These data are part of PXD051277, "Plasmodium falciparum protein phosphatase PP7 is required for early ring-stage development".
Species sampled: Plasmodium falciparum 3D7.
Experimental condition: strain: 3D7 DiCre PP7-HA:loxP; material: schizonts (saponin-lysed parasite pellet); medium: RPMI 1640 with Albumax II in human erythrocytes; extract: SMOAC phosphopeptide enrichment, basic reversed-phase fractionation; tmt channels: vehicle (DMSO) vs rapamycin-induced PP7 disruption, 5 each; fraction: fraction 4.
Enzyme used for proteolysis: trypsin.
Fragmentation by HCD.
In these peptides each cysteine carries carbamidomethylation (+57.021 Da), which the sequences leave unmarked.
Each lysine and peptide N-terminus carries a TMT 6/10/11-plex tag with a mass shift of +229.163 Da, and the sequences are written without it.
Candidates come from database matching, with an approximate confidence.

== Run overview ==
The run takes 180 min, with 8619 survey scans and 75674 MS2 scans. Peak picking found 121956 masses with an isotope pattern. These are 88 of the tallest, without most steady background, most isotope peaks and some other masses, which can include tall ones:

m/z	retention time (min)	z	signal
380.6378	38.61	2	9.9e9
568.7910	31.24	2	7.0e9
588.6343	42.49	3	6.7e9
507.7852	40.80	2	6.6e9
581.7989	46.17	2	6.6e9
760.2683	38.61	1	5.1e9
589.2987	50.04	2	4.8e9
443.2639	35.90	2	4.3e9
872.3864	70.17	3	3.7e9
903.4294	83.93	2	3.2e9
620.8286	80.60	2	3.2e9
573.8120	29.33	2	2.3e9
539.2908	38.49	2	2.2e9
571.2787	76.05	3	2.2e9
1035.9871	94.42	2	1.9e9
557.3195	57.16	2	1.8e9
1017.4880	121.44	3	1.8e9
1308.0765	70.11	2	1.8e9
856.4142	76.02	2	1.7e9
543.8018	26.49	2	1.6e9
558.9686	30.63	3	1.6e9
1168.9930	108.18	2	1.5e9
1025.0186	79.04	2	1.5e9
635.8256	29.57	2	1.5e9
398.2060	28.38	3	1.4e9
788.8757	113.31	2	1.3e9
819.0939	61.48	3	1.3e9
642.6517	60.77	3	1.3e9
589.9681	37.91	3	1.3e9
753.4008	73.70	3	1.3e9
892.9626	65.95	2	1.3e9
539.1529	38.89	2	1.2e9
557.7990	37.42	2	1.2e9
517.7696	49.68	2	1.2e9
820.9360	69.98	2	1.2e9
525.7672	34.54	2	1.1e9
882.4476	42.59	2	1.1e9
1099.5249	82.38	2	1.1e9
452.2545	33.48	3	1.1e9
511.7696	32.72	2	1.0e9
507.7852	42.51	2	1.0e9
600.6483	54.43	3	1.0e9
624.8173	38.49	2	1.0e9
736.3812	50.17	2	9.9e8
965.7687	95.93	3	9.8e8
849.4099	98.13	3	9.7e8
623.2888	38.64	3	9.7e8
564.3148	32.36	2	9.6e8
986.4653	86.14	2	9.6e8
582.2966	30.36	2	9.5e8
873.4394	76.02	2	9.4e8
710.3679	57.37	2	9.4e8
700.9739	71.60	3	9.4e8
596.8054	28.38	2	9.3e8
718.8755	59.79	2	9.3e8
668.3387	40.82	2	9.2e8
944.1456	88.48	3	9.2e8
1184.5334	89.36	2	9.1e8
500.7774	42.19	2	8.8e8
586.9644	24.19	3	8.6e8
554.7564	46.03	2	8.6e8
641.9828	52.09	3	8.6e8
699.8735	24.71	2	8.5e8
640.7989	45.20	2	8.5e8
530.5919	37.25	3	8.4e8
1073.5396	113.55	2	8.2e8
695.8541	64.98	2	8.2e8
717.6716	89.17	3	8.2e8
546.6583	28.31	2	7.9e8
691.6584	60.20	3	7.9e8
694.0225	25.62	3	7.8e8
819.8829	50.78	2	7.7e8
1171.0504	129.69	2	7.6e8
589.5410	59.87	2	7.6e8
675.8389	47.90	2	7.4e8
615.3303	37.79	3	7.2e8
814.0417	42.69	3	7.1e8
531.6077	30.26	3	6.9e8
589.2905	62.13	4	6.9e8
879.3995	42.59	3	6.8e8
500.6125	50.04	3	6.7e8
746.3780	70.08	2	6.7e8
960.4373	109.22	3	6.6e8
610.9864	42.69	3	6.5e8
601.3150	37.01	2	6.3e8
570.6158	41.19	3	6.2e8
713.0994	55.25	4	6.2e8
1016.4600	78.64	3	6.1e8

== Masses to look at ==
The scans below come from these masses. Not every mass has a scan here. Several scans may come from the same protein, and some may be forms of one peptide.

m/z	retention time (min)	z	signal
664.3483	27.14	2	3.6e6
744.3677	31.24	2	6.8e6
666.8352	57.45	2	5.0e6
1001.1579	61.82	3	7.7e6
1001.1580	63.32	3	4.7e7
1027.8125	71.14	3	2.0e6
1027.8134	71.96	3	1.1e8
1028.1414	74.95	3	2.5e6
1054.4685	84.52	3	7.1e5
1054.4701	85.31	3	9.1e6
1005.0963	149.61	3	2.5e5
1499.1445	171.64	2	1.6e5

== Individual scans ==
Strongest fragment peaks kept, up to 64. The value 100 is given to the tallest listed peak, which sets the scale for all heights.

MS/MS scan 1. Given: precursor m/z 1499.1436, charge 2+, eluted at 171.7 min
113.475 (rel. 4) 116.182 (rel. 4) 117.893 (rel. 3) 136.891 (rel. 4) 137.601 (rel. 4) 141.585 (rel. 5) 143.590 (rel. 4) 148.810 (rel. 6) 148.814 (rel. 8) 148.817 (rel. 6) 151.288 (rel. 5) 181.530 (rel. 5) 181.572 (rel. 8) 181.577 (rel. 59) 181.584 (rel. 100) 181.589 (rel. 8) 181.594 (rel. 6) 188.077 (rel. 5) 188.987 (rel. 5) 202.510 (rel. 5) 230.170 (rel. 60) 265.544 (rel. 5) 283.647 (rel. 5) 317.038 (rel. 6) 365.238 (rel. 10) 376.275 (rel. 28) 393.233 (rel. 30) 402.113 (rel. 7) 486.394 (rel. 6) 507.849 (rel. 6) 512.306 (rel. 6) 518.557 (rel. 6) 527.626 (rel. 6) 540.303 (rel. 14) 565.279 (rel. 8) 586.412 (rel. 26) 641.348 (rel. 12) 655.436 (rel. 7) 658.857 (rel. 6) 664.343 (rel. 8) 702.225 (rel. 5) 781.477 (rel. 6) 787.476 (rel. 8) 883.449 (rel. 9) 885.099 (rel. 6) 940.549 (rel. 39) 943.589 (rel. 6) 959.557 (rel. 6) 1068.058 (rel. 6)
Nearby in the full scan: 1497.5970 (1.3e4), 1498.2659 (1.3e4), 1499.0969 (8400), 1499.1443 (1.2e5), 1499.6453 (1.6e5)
Peak labels: y1 +K = 376.275 | y3 +PI = 586.412 | b1 +Y = 393.233 | b2 +F = 540.303 | b3 +T = 641.348 | b5 +QN = 883.449 | y4-H3PO4 = 655.436 | y7-H3PO4 = 940.549 | a1 = 365.238 | a2 = 512.306 | tag ion = 230.170
Sequence: YFTQNADDS[Phospho]NS[Phospho]DIVPGMS[Phospho]PIK
Chance of being right: 0.70

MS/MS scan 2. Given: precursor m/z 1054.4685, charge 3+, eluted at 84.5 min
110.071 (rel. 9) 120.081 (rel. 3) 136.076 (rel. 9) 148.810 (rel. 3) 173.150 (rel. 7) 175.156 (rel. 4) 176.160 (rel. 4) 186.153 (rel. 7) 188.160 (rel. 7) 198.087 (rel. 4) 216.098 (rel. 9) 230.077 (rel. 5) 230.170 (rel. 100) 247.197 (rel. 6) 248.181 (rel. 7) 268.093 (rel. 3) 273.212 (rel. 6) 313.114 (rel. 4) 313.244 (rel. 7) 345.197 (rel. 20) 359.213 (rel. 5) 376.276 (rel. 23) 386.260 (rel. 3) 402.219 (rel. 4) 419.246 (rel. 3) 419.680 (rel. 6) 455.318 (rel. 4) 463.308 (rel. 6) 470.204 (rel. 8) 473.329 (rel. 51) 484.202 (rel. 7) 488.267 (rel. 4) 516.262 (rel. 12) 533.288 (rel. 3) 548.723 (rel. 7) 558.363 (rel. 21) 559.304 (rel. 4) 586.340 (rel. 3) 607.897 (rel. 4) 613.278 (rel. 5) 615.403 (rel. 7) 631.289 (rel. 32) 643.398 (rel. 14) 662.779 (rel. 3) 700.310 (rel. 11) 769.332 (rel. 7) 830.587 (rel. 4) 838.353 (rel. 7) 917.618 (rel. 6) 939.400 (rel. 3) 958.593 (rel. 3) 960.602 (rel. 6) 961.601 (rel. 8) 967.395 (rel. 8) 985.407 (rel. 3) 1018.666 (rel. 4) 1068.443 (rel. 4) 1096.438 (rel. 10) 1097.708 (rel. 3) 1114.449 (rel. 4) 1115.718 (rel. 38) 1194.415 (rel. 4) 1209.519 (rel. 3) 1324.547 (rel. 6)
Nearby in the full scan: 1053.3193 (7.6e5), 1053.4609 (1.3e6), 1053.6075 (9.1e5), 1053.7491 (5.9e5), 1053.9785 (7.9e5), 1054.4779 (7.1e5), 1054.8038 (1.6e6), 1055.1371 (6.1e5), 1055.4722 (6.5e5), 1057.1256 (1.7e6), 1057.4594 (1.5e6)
Peak labels: y1 +K = 376.276 | y2 +P = 473.329 | y3 +K = 830.587 | y4 +S = 917.618 | y5 +T = 1018.666 | y6 +P = 1115.718 | y6^2 = 558.363 | y7^2 +V = 607.897 | b1 +D = 345.197 | b2 +G = 402.219 | b3 +N = 516.262 | b4 +D = 631.289 | y2-H2O = 455.318 | y6-H2O = 1097.708 | b4-H2O = 613.278 | b5-H3PO4 = 700.310 | a3 = 488.267 | int(PTSK) = 643.398 | tag ion = 230.170
Sequence: DGNDS[Phospho]S[Phospho]S[Phospho]EELDNTNVPTSKPK
Chance of being right: 0.50
Other contenders: DGNDS[Phospho]S[Phospho]SEELDNT[Phospho]NVPTSKPK - 0.20; DGNDS[Phospho]SS[Phospho]EELDNT[Phospho]NVPTSKPK - 0.20; DGNDSS[Phospho]S[Phospho]EELDNT[Phospho]NVPTSKPK - 0.05

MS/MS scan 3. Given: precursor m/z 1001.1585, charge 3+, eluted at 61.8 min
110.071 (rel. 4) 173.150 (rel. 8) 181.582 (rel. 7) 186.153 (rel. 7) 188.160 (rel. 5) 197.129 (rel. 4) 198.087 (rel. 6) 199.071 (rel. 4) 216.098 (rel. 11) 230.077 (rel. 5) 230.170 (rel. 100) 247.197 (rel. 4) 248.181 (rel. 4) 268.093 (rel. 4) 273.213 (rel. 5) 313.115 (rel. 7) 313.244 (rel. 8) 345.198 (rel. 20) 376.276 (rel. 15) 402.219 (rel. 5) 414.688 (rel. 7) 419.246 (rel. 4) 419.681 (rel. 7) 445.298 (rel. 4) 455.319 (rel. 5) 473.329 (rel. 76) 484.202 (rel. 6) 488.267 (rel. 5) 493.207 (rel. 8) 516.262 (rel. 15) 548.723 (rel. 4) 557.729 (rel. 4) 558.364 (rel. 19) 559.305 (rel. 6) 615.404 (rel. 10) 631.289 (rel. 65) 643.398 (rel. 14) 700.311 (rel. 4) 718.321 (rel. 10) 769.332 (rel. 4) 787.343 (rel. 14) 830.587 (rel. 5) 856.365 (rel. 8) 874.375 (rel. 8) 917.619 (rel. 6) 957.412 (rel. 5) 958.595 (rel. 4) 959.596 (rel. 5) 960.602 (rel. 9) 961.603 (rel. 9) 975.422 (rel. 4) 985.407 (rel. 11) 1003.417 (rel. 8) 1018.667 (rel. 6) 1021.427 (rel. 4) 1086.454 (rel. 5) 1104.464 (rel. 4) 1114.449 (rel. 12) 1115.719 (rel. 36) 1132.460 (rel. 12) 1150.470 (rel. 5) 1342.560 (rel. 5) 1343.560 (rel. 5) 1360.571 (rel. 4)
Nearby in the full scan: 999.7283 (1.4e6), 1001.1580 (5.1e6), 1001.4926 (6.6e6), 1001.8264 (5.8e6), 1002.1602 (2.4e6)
Peak labels: y1 +K = 376.276 | y2 +P = 473.329 | y3 +K = 830.587 | y4 +S = 917.619 | y5 +T = 1018.667 | y6 +P = 1115.719 | y6^2 = 558.364 | b1 +D = 345.198 | b2 +G = 402.219 | b3 +N = 516.262 | b4 +D = 631.289 | b5 +S = 718.321 | b8 +SSE = 1021.427 | b9 +E = 1150.470 | y2-H2O = 455.319 | b5-H2O = 700.311 | b6-H2O = 787.343 | b7-H2O = 874.375 | b8-H2O = 1003.417 | b9-H2O = 1132.460 | b11-H2O = 1360.571 | a3 = 488.267 | int(VP) = 197.129 | int(ND) = 230.077 | int(SK) = 445.298 | int(PTSK) = 643.398 | tag ion = 230.170
Sequence: DGNDSSSEELDNT[Phospho]NVPTSKPK
Chance of being right: 0.40
Other contenders: DGNDSS[Phospho]SEELDNTNVPTSKPK - 0.30; DGNDSSS[Phospho]EELDNTNVPTSKPK - 0.25

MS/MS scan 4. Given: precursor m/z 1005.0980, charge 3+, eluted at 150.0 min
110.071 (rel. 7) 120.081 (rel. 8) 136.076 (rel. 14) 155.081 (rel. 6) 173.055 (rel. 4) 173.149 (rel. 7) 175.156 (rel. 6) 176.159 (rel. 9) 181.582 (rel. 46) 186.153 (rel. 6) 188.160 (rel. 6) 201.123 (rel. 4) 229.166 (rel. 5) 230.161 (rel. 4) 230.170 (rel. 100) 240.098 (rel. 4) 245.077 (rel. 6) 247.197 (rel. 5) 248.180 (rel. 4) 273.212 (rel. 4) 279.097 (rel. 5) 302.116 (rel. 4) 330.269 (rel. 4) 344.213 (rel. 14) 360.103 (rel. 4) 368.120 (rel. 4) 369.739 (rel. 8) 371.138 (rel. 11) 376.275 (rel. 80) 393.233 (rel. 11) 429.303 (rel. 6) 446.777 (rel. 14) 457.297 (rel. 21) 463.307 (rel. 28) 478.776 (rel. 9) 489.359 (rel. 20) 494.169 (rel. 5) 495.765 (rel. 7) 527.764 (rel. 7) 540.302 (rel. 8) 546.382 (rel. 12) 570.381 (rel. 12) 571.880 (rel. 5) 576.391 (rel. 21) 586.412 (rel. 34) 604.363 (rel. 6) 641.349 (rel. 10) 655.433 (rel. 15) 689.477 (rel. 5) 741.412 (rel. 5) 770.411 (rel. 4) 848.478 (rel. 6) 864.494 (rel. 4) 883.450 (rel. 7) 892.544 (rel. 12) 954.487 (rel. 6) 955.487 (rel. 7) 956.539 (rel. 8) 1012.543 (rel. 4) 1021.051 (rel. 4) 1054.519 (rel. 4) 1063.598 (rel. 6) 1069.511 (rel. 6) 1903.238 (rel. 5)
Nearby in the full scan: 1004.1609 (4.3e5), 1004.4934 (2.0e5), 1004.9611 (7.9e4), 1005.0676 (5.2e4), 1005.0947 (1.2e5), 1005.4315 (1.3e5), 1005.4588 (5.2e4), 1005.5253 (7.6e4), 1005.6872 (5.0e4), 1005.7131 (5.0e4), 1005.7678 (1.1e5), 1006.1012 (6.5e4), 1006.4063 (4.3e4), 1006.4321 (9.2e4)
Peak labels: y1 +K = 376.275 | y2 +I = 489.359 | y3 +P = 586.412 | y7 = 1054.519 | y7^2 = 527.764 | b1 +Y = 393.233 | b2 +F = 540.302 | b3 +T = 641.349 | b5 +QN = 883.450 | b6 +A = 954.487 | b7 +D = 1069.511 | y4-H3PO4 = 655.433 | y7-H3PO4 = 956.539 | y7-H3PO4^2 = 478.776 | y7-CH4SO^2 = 495.765 | int(PGM[Oxidation]) = 302.116 | Imm-F = 120.081 | Imm-Y = 136.076 | tag ion = 230.170
Sequence: YFTQNADDS[Phospho]NS[Phospho]DIVPGM[Oxidation]S[Phospho]PIK
Chance of being right: 0.85

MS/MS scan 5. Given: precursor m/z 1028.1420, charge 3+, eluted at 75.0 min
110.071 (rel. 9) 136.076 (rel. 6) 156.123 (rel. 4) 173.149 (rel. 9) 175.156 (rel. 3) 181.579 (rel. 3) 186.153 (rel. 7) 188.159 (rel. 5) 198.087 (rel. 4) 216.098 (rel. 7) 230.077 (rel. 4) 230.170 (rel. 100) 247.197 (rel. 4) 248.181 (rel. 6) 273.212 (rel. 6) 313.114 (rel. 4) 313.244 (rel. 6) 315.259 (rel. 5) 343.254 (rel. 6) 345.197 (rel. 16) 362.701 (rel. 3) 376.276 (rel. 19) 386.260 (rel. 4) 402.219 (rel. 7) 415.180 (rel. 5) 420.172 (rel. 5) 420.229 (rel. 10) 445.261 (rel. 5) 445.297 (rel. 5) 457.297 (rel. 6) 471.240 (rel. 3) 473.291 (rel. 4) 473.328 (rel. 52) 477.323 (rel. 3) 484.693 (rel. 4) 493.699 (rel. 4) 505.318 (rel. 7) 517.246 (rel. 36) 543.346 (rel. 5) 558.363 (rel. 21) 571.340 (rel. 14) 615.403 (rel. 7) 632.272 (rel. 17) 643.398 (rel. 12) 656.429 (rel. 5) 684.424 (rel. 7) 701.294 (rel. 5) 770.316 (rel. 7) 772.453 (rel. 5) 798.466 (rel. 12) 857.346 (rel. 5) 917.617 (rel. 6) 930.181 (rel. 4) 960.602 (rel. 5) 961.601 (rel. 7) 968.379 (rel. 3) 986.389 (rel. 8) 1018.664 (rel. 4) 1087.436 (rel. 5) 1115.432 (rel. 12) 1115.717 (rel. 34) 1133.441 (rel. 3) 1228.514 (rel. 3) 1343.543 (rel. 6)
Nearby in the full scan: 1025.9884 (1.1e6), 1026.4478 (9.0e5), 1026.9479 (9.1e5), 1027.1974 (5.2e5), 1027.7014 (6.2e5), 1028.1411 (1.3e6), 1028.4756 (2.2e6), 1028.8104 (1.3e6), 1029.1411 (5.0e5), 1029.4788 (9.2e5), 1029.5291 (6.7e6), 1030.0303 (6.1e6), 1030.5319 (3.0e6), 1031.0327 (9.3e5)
Peak labels: y1 +K = 376.276 | y2 +P = 473.328 | y4 +SK = 917.617 | y5 +T = 1018.664 | y6 +P = 1115.717 | y6^2 = 558.363 | b1 +D = 345.197 | b2 +G = 402.219 | b3 +N[Deamidated] = 517.246 | b4 +D = 632.272 | b5-H3PO4 = 701.294 | int(PTSK) = 643.398 | tag ion = 230.170
Sequence: DGN[Deamidated]DS[Phospho]S[Phospho]SEELDNTNVPTSKPK
Chance of being right: 0.85

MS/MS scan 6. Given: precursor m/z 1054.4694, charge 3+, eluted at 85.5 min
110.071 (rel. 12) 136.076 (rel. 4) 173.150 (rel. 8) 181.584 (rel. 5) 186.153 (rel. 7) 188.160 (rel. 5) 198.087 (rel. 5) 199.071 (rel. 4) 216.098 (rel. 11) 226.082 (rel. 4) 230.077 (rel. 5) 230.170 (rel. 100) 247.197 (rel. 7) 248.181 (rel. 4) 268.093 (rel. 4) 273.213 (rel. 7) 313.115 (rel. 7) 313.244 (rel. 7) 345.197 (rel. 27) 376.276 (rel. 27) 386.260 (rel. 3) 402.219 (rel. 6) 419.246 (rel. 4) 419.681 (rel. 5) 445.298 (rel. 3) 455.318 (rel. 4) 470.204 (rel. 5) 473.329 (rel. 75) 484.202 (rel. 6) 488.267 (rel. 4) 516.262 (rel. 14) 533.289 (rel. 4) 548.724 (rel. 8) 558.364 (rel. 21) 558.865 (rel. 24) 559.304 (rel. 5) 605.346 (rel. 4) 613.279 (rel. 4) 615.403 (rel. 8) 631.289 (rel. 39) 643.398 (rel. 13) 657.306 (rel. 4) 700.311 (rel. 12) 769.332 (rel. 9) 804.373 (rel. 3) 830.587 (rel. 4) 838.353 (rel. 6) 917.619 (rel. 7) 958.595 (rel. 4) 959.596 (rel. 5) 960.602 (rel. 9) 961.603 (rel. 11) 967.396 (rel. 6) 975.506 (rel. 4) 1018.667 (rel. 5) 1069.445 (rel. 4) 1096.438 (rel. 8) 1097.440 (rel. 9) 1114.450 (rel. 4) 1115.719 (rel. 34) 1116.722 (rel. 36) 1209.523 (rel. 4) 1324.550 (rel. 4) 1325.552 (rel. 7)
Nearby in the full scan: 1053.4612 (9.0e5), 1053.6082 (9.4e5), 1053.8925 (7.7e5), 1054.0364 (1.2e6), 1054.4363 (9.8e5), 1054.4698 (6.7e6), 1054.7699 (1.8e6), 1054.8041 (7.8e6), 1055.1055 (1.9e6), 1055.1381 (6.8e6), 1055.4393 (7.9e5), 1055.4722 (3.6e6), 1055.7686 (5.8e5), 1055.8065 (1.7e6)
Peak labels: y1 +K = 376.276 | y2 +P = 473.329 | y3 +K = 830.587 | y4 +S = 917.619 | y5 +T = 1018.667 | y6 +P = 1115.719 | y6^2 = 558.364 | b1 +D = 345.197 | b2 +G = 402.219 | b3 +N = 516.262 | b4 +D = 631.289 | y2-H2O = 455.318 | b4-H2O = 613.279 | b5-H3PO4 = 700.311 | a3 = 488.267 | int(PTSK) = 643.398 | tag ion = 230.170 | y6^2 isotope = 558.865 | y6 isotope = 1116.722
Sequence: DGNDS[Phospho]S[Phospho]S[Phospho]EELDNTNVPTSKPK
Chance of being right: 0.40
Other contenders: DGNDS[Phospho]SS[Phospho]EELDNT[Phospho]NVPTSKPK - 0.20; DGNDS[Phospho]S[Phospho]SEELDNT[Phospho]NVPTSKPK - 0.20; DGNDSS[Phospho]S[Phospho]EELDNT[Phospho]NVPTSKPK - 0.10

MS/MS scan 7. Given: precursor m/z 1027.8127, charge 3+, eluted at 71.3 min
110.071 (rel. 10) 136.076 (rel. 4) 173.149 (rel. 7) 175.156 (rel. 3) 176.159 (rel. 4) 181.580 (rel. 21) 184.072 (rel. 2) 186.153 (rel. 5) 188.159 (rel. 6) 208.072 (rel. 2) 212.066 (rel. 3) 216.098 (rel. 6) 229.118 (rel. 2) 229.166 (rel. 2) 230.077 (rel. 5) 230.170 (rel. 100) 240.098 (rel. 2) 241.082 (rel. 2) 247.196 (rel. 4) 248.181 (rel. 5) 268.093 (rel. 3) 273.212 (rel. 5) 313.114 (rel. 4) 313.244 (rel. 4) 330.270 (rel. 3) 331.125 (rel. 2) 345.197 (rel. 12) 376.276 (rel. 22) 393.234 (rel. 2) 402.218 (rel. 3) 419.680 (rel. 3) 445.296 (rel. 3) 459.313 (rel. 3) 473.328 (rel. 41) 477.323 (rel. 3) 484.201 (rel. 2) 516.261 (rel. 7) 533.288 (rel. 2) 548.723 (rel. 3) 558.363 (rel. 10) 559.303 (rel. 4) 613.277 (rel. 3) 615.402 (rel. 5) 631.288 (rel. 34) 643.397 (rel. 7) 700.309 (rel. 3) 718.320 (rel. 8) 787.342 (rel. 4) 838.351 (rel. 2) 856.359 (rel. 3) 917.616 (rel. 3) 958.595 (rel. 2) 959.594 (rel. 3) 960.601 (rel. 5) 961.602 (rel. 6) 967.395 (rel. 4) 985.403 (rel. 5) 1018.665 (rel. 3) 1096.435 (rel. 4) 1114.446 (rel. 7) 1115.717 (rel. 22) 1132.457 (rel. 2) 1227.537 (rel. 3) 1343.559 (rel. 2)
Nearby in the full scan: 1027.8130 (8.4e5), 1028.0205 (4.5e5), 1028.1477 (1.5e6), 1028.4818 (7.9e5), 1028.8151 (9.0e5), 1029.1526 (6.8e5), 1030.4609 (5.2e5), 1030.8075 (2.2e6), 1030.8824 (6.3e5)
Against scan 5, the neutral mass is about 0.99 Da lighter. Recurring here: that scan's b1, b2, y1, y2, y4, y5, y6 and y6^2. Shifted by that mass: that scan's b3 to 516.261, b4 to 631.288.
Peak labels: y1 +K = 376.276 | y2 +P = 473.328 | y4 +SK = 917.616 | y4^2 = 459.313 | y5 +T = 1018.665 | y6 +P = 1115.717 | y6^2 = 558.363 | b1 +D = 345.197 | b2 +G = 402.218 | b3 +N = 516.261 | b4 +D = 631.288 | b5 +S = 718.320 | b4-H2O = 613.277 | b5-H2O = 700.309 | b6-H3PO4 = 787.342 | b9-H3PO4 = 1132.457 | int(PTSK) = 643.397 | tag ion = 230.170
Sequence: DGNDSS[Phospho]SEELDNT[Phospho]NVPTSKPK
Chance of being right: 0.60
Other contenders: DGNDSSS[Phospho]EELDNT[Phospho]NVPTSKPK - 0.25; DGNDSS[Phospho]S[Phospho]EELDNTNVPTSKPK - 0.10

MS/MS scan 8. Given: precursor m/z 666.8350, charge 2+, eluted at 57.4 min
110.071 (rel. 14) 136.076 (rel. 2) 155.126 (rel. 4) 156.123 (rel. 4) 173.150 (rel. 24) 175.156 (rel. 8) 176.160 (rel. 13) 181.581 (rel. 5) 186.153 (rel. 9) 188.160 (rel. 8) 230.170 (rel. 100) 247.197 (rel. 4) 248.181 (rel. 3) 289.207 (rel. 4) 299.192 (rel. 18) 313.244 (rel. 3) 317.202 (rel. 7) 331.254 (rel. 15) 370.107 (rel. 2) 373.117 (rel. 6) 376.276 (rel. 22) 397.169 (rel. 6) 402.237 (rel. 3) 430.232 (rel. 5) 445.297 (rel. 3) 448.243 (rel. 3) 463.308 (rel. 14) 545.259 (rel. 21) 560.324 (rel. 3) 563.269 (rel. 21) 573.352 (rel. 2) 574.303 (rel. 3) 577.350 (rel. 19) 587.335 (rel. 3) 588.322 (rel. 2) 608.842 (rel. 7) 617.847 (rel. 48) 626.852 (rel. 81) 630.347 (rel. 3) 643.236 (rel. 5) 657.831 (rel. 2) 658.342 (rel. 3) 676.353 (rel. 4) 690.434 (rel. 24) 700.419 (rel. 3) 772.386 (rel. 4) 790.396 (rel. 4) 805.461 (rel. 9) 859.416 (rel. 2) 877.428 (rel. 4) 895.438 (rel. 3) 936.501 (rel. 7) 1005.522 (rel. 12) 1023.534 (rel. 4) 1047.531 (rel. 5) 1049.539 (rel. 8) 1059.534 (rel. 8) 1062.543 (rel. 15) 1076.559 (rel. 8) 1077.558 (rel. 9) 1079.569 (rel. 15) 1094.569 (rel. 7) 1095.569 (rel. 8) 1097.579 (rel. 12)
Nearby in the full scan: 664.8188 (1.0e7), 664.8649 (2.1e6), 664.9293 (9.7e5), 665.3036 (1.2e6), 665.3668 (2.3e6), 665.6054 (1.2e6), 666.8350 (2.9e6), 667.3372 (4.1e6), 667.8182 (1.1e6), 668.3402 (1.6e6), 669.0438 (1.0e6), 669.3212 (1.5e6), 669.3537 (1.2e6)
Peak labels: y1 +K = 376.276 | y2 +S = 463.308 | y3 +N = 577.350 | y4 +I = 690.434 | y5 +D = 805.461 | y6 +M = 936.501 | b1 +S[Phospho] = 397.169 | b3 +MD = 643.236 | y2-H2O = 445.297 | y3-NH3 = 560.324 | b2-H3PO4 = 430.232 | b3-H3PO4 = 545.259 | b4-H3PO4 = 658.342 | b5-H3PO4 = 772.386 | b6-H3PO4 = 859.416 | precursor-H3PO4^2 = 617.847 | precursor-H2O^2 = 657.831 | tag ion = 230.170
Sequence: S[Phospho]MDINSK
Chance of being right: 0.99

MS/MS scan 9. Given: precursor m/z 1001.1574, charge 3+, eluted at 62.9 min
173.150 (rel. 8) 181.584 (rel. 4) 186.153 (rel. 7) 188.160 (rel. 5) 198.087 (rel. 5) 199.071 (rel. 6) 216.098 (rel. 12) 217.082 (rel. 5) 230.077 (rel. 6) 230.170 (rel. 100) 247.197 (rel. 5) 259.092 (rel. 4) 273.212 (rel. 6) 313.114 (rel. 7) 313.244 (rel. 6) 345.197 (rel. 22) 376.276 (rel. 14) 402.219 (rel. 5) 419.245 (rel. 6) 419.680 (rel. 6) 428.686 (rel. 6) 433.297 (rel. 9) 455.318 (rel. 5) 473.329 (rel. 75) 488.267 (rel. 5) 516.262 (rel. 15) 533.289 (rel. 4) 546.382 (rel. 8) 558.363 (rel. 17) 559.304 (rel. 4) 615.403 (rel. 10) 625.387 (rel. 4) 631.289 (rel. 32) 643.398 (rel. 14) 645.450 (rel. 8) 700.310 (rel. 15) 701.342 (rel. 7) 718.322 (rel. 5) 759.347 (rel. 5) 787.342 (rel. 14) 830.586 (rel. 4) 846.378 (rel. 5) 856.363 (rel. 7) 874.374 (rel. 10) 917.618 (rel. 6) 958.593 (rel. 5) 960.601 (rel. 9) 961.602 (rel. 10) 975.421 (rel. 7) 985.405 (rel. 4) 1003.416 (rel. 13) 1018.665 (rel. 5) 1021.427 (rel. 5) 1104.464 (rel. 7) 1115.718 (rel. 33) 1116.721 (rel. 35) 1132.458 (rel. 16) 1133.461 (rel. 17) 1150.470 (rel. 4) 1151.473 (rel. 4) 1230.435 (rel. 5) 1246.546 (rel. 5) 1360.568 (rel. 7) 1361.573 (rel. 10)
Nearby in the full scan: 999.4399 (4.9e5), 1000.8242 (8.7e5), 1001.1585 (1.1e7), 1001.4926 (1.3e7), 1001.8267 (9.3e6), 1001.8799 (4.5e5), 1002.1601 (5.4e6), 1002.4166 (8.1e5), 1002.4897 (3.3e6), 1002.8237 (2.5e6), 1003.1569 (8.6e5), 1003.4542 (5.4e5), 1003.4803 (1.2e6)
Peak labels: y1 +K = 376.276 | y2 +P = 473.329 | y3 +K = 830.586 | y4 +S = 917.618 | y5 +T = 1018.665 | y6 +P = 1115.718 | y6^2 = 558.363 | b1 +D = 345.197 | b2 +G = 402.219 | b3 +N = 516.262 | b4 +D = 631.289 | b5 +S = 718.322 | b9 = 1230.435 | y2-H2O = 455.318 | b5-H2O = 700.310 | b6-H2O = 787.342 | b7-H3PO4 = 874.374 | b8-H3PO4 = 1003.416 | b9-H3PO4 = 1132.458 | b11-H3PO4 = 1360.568 | a3 = 488.267 | int(NT-H2O) = 198.087 | int(NT) = 216.098 | int(ND) = 230.077 | int(EE) = 259.092 | int(PTSK) = 643.398 | tag ion = 230.170 | y6 isotope = 1116.721 | b9-H3PO4 isotope = 1133.461 | b11-H3PO4 isotope = 1361.573
Sequence: DGNDSSS[Phospho]EELDNTNVPTSKPK
Chance of being right: 0.45
Other contenders: DGNDSS[Phospho]SEELDNTNVPTSKPK - 0.40; DGNDSSSEELDNT[Phospho]NVPTSKPK - 0.05

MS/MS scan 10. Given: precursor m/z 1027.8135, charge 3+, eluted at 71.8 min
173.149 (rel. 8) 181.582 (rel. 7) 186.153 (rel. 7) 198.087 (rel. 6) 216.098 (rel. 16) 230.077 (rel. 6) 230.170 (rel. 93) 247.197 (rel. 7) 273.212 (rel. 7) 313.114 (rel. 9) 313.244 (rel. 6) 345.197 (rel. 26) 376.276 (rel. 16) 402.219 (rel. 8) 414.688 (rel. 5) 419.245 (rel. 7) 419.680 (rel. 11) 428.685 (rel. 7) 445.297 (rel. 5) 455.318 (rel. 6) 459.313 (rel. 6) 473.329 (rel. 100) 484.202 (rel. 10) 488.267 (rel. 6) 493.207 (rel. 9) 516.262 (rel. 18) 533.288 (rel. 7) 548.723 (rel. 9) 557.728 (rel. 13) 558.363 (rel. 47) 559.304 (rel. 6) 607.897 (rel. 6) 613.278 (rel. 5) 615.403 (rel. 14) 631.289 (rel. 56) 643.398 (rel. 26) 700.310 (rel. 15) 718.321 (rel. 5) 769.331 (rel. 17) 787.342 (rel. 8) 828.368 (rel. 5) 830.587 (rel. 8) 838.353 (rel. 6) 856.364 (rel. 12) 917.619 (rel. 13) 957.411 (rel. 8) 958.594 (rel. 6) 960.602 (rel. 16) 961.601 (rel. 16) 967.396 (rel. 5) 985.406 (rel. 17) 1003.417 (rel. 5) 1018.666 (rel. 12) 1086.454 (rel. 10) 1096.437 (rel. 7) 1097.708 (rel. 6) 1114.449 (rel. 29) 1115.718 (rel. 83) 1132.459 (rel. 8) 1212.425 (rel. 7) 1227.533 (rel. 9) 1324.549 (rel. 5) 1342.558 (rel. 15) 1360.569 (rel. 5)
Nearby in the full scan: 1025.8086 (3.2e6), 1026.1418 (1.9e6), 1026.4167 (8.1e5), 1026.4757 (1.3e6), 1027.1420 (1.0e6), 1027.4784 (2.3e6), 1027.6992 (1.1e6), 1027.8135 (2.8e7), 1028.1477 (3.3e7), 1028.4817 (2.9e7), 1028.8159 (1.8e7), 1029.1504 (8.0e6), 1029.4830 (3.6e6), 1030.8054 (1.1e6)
Peak labels: y1 +K = 376.276 | y2 +P = 473.329 | y3 +K = 830.587 | y4 +S = 917.619 | y4^2 = 459.313 | y5 +T = 1018.666 | y6 +P = 1115.718 | y6^2 = 558.363 | y7^2 +V = 607.897 | b1 +D = 345.197 | b2 +G = 402.219 | b3 +N = 516.262 | b4 +D = 631.289 | b5 +S = 718.321 | y2-H2O = 455.318 | y6-H2O = 1097.708 | b4-H2O = 613.278 | b5-H2O = 700.310 | b6-H3PO4 = 787.342 | b8-H3PO4 = 1003.417 | b9-H3PO4 = 1132.459 | b9-H2O = 1212.425 | b11-H3PO4 = 1360.569 | a3 = 488.267 | int(ND) = 230.077 | int(SK) = 445.297 | int(PTSK) = 643.398 | tag ion = 230.170
Sequence: DGNDSS[Phospho]SEELDNT[Phospho]NVPTSKPK
Chance of being right: 0.50
Other contenders: DGNDSSS[Phospho]EELDNT[Phospho]NVPTSKPK - 0.45

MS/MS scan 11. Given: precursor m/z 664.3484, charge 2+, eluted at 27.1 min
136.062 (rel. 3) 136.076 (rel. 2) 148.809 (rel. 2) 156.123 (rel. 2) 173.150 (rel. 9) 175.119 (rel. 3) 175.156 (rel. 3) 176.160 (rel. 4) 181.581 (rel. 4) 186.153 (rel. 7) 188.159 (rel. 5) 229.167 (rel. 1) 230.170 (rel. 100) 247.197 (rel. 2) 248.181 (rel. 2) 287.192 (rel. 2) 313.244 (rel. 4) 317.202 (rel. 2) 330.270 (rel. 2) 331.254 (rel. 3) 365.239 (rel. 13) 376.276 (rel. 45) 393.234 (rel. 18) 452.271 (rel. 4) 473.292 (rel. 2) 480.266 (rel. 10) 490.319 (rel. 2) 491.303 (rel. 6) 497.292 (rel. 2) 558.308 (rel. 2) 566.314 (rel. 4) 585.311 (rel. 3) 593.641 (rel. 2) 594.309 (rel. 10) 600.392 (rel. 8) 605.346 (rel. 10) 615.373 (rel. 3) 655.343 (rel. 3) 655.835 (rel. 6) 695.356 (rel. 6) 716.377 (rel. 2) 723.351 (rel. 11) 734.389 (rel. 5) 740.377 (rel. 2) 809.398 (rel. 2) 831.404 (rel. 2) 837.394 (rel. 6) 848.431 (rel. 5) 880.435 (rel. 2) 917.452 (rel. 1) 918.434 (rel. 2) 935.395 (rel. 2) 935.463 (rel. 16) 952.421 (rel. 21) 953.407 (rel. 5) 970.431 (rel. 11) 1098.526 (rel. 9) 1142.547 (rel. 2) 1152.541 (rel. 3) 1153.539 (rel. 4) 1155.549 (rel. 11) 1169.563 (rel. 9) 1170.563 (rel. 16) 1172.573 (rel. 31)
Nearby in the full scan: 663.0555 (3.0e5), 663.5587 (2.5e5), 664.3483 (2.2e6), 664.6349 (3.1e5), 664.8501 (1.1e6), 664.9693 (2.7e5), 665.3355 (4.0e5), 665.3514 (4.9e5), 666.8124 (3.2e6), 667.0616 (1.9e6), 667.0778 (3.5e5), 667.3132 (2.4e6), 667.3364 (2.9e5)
Peak labels: y1 +K = 376.276 | y2 +D = 491.303 | y3 +N = 605.346 | y4 +E = 734.389 | y5 +N = 848.431 | y6 +S = 935.463 | b1 +Y = 393.234 | b2 +S = 480.266 | b3 +N = 594.309 | b4 +E = 723.351 | b5 +N = 837.394 | b6 +D = 952.421 | y2-H2O = 473.292 | y4-H2O = 716.377 | y5-NH3 = 831.404 | y6-H2O = 917.452 | y6-NH3 = 918.434 | b6-NH3 = 935.395 | a1 = 365.239 | a2 = 452.271 | a3 = 566.314 | a4 = 695.356 | a5 = 809.398 | precursor-H2O^2 = 655.343 | precursor-NH3^2 = 655.835 | Imm-Y = 136.076 | tag ion = 230.170
Sequence: YSNENDK
Chance of being right: 0.99

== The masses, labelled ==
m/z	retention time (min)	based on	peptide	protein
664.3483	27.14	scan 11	YSNENDK	Plasmodium RESA N-terminal domain-containing protein (Q8IBE9)
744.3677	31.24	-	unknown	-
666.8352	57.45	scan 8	S[Phospho]MDINSK	SCD domain-containing protein (Q8IKR4)
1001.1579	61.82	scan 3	DGNDSSSEELDNT[Phospho]NVPTSKPK (site uncertain)	Plasmodium RESA N-terminal domain-containing protein (Q8IBE9)
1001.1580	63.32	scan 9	DGNDSSS[Phospho]EELDNTNVPTSKPK (site uncertain)	Plasmodium RESA N-terminal domain-containing protein (Q8IBE9)
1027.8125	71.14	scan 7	DGNDSS[Phospho]SEELDNT[Phospho]NVPTSKPK (site uncertain)	Plasmodium RESA N-terminal domain-containing protein (Q8IBE9)
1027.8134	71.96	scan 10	DGNDSS[Phospho]SEELDNT[Phospho]NVPTSKPK (site uncertain)	Plasmodium RESA N-terminal domain-containing protein (Q8IBE9)
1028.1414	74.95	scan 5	DGN[Deamidated]DS[Phospho]S[Phospho]SEELDNTNVPTSKPK	Plasmodium RESA N-terminal domain-containing protein (Q8IBE9)
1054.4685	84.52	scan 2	DGNDS[Phospho]S[Phospho]S[Phospho]EELDNTNVPTSKPK (site uncertain)	Plasmodium RESA N-terminal domain-containing protein (Q8IBE9)
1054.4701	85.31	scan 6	DGNDS[Phospho]S[Phospho]S[Phospho]EELDNTNVPTSKPK (site uncertain)	Plasmodium RESA N-terminal domain-containing protein (Q8IBE9)
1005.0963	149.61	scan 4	YFTQNADDS[Phospho]NS[Phospho]DIVPGM[Oxidation]S[Phospho]PIK	SCD domain-containing protein (Q8IKR4)
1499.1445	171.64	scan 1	YFTQNADDS[Phospho]NS[Phospho]DIVPGMS[Phospho]PIK (uncertain)	SCD domain-containing protein (Q8IKR4), if the peptide is right

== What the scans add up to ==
- Scans 2, 3, 5, 6, 7, 9, 10 and 11: 2 peptides of Plasmodium RESA N-terminal domain-containing protein (PF3D7_0731300, Q8IBE9). These scans cover residues 74-94 and 132-138 of its 317 residues.
- Scans 4 and 8: 2 peptides of SCD domain-containing protein (PF3D7_1456500, Q8IKR4). These scans cover residues 2309-2315 and 2349-2369 of its 2391 residues. Scan 1 may belong here too.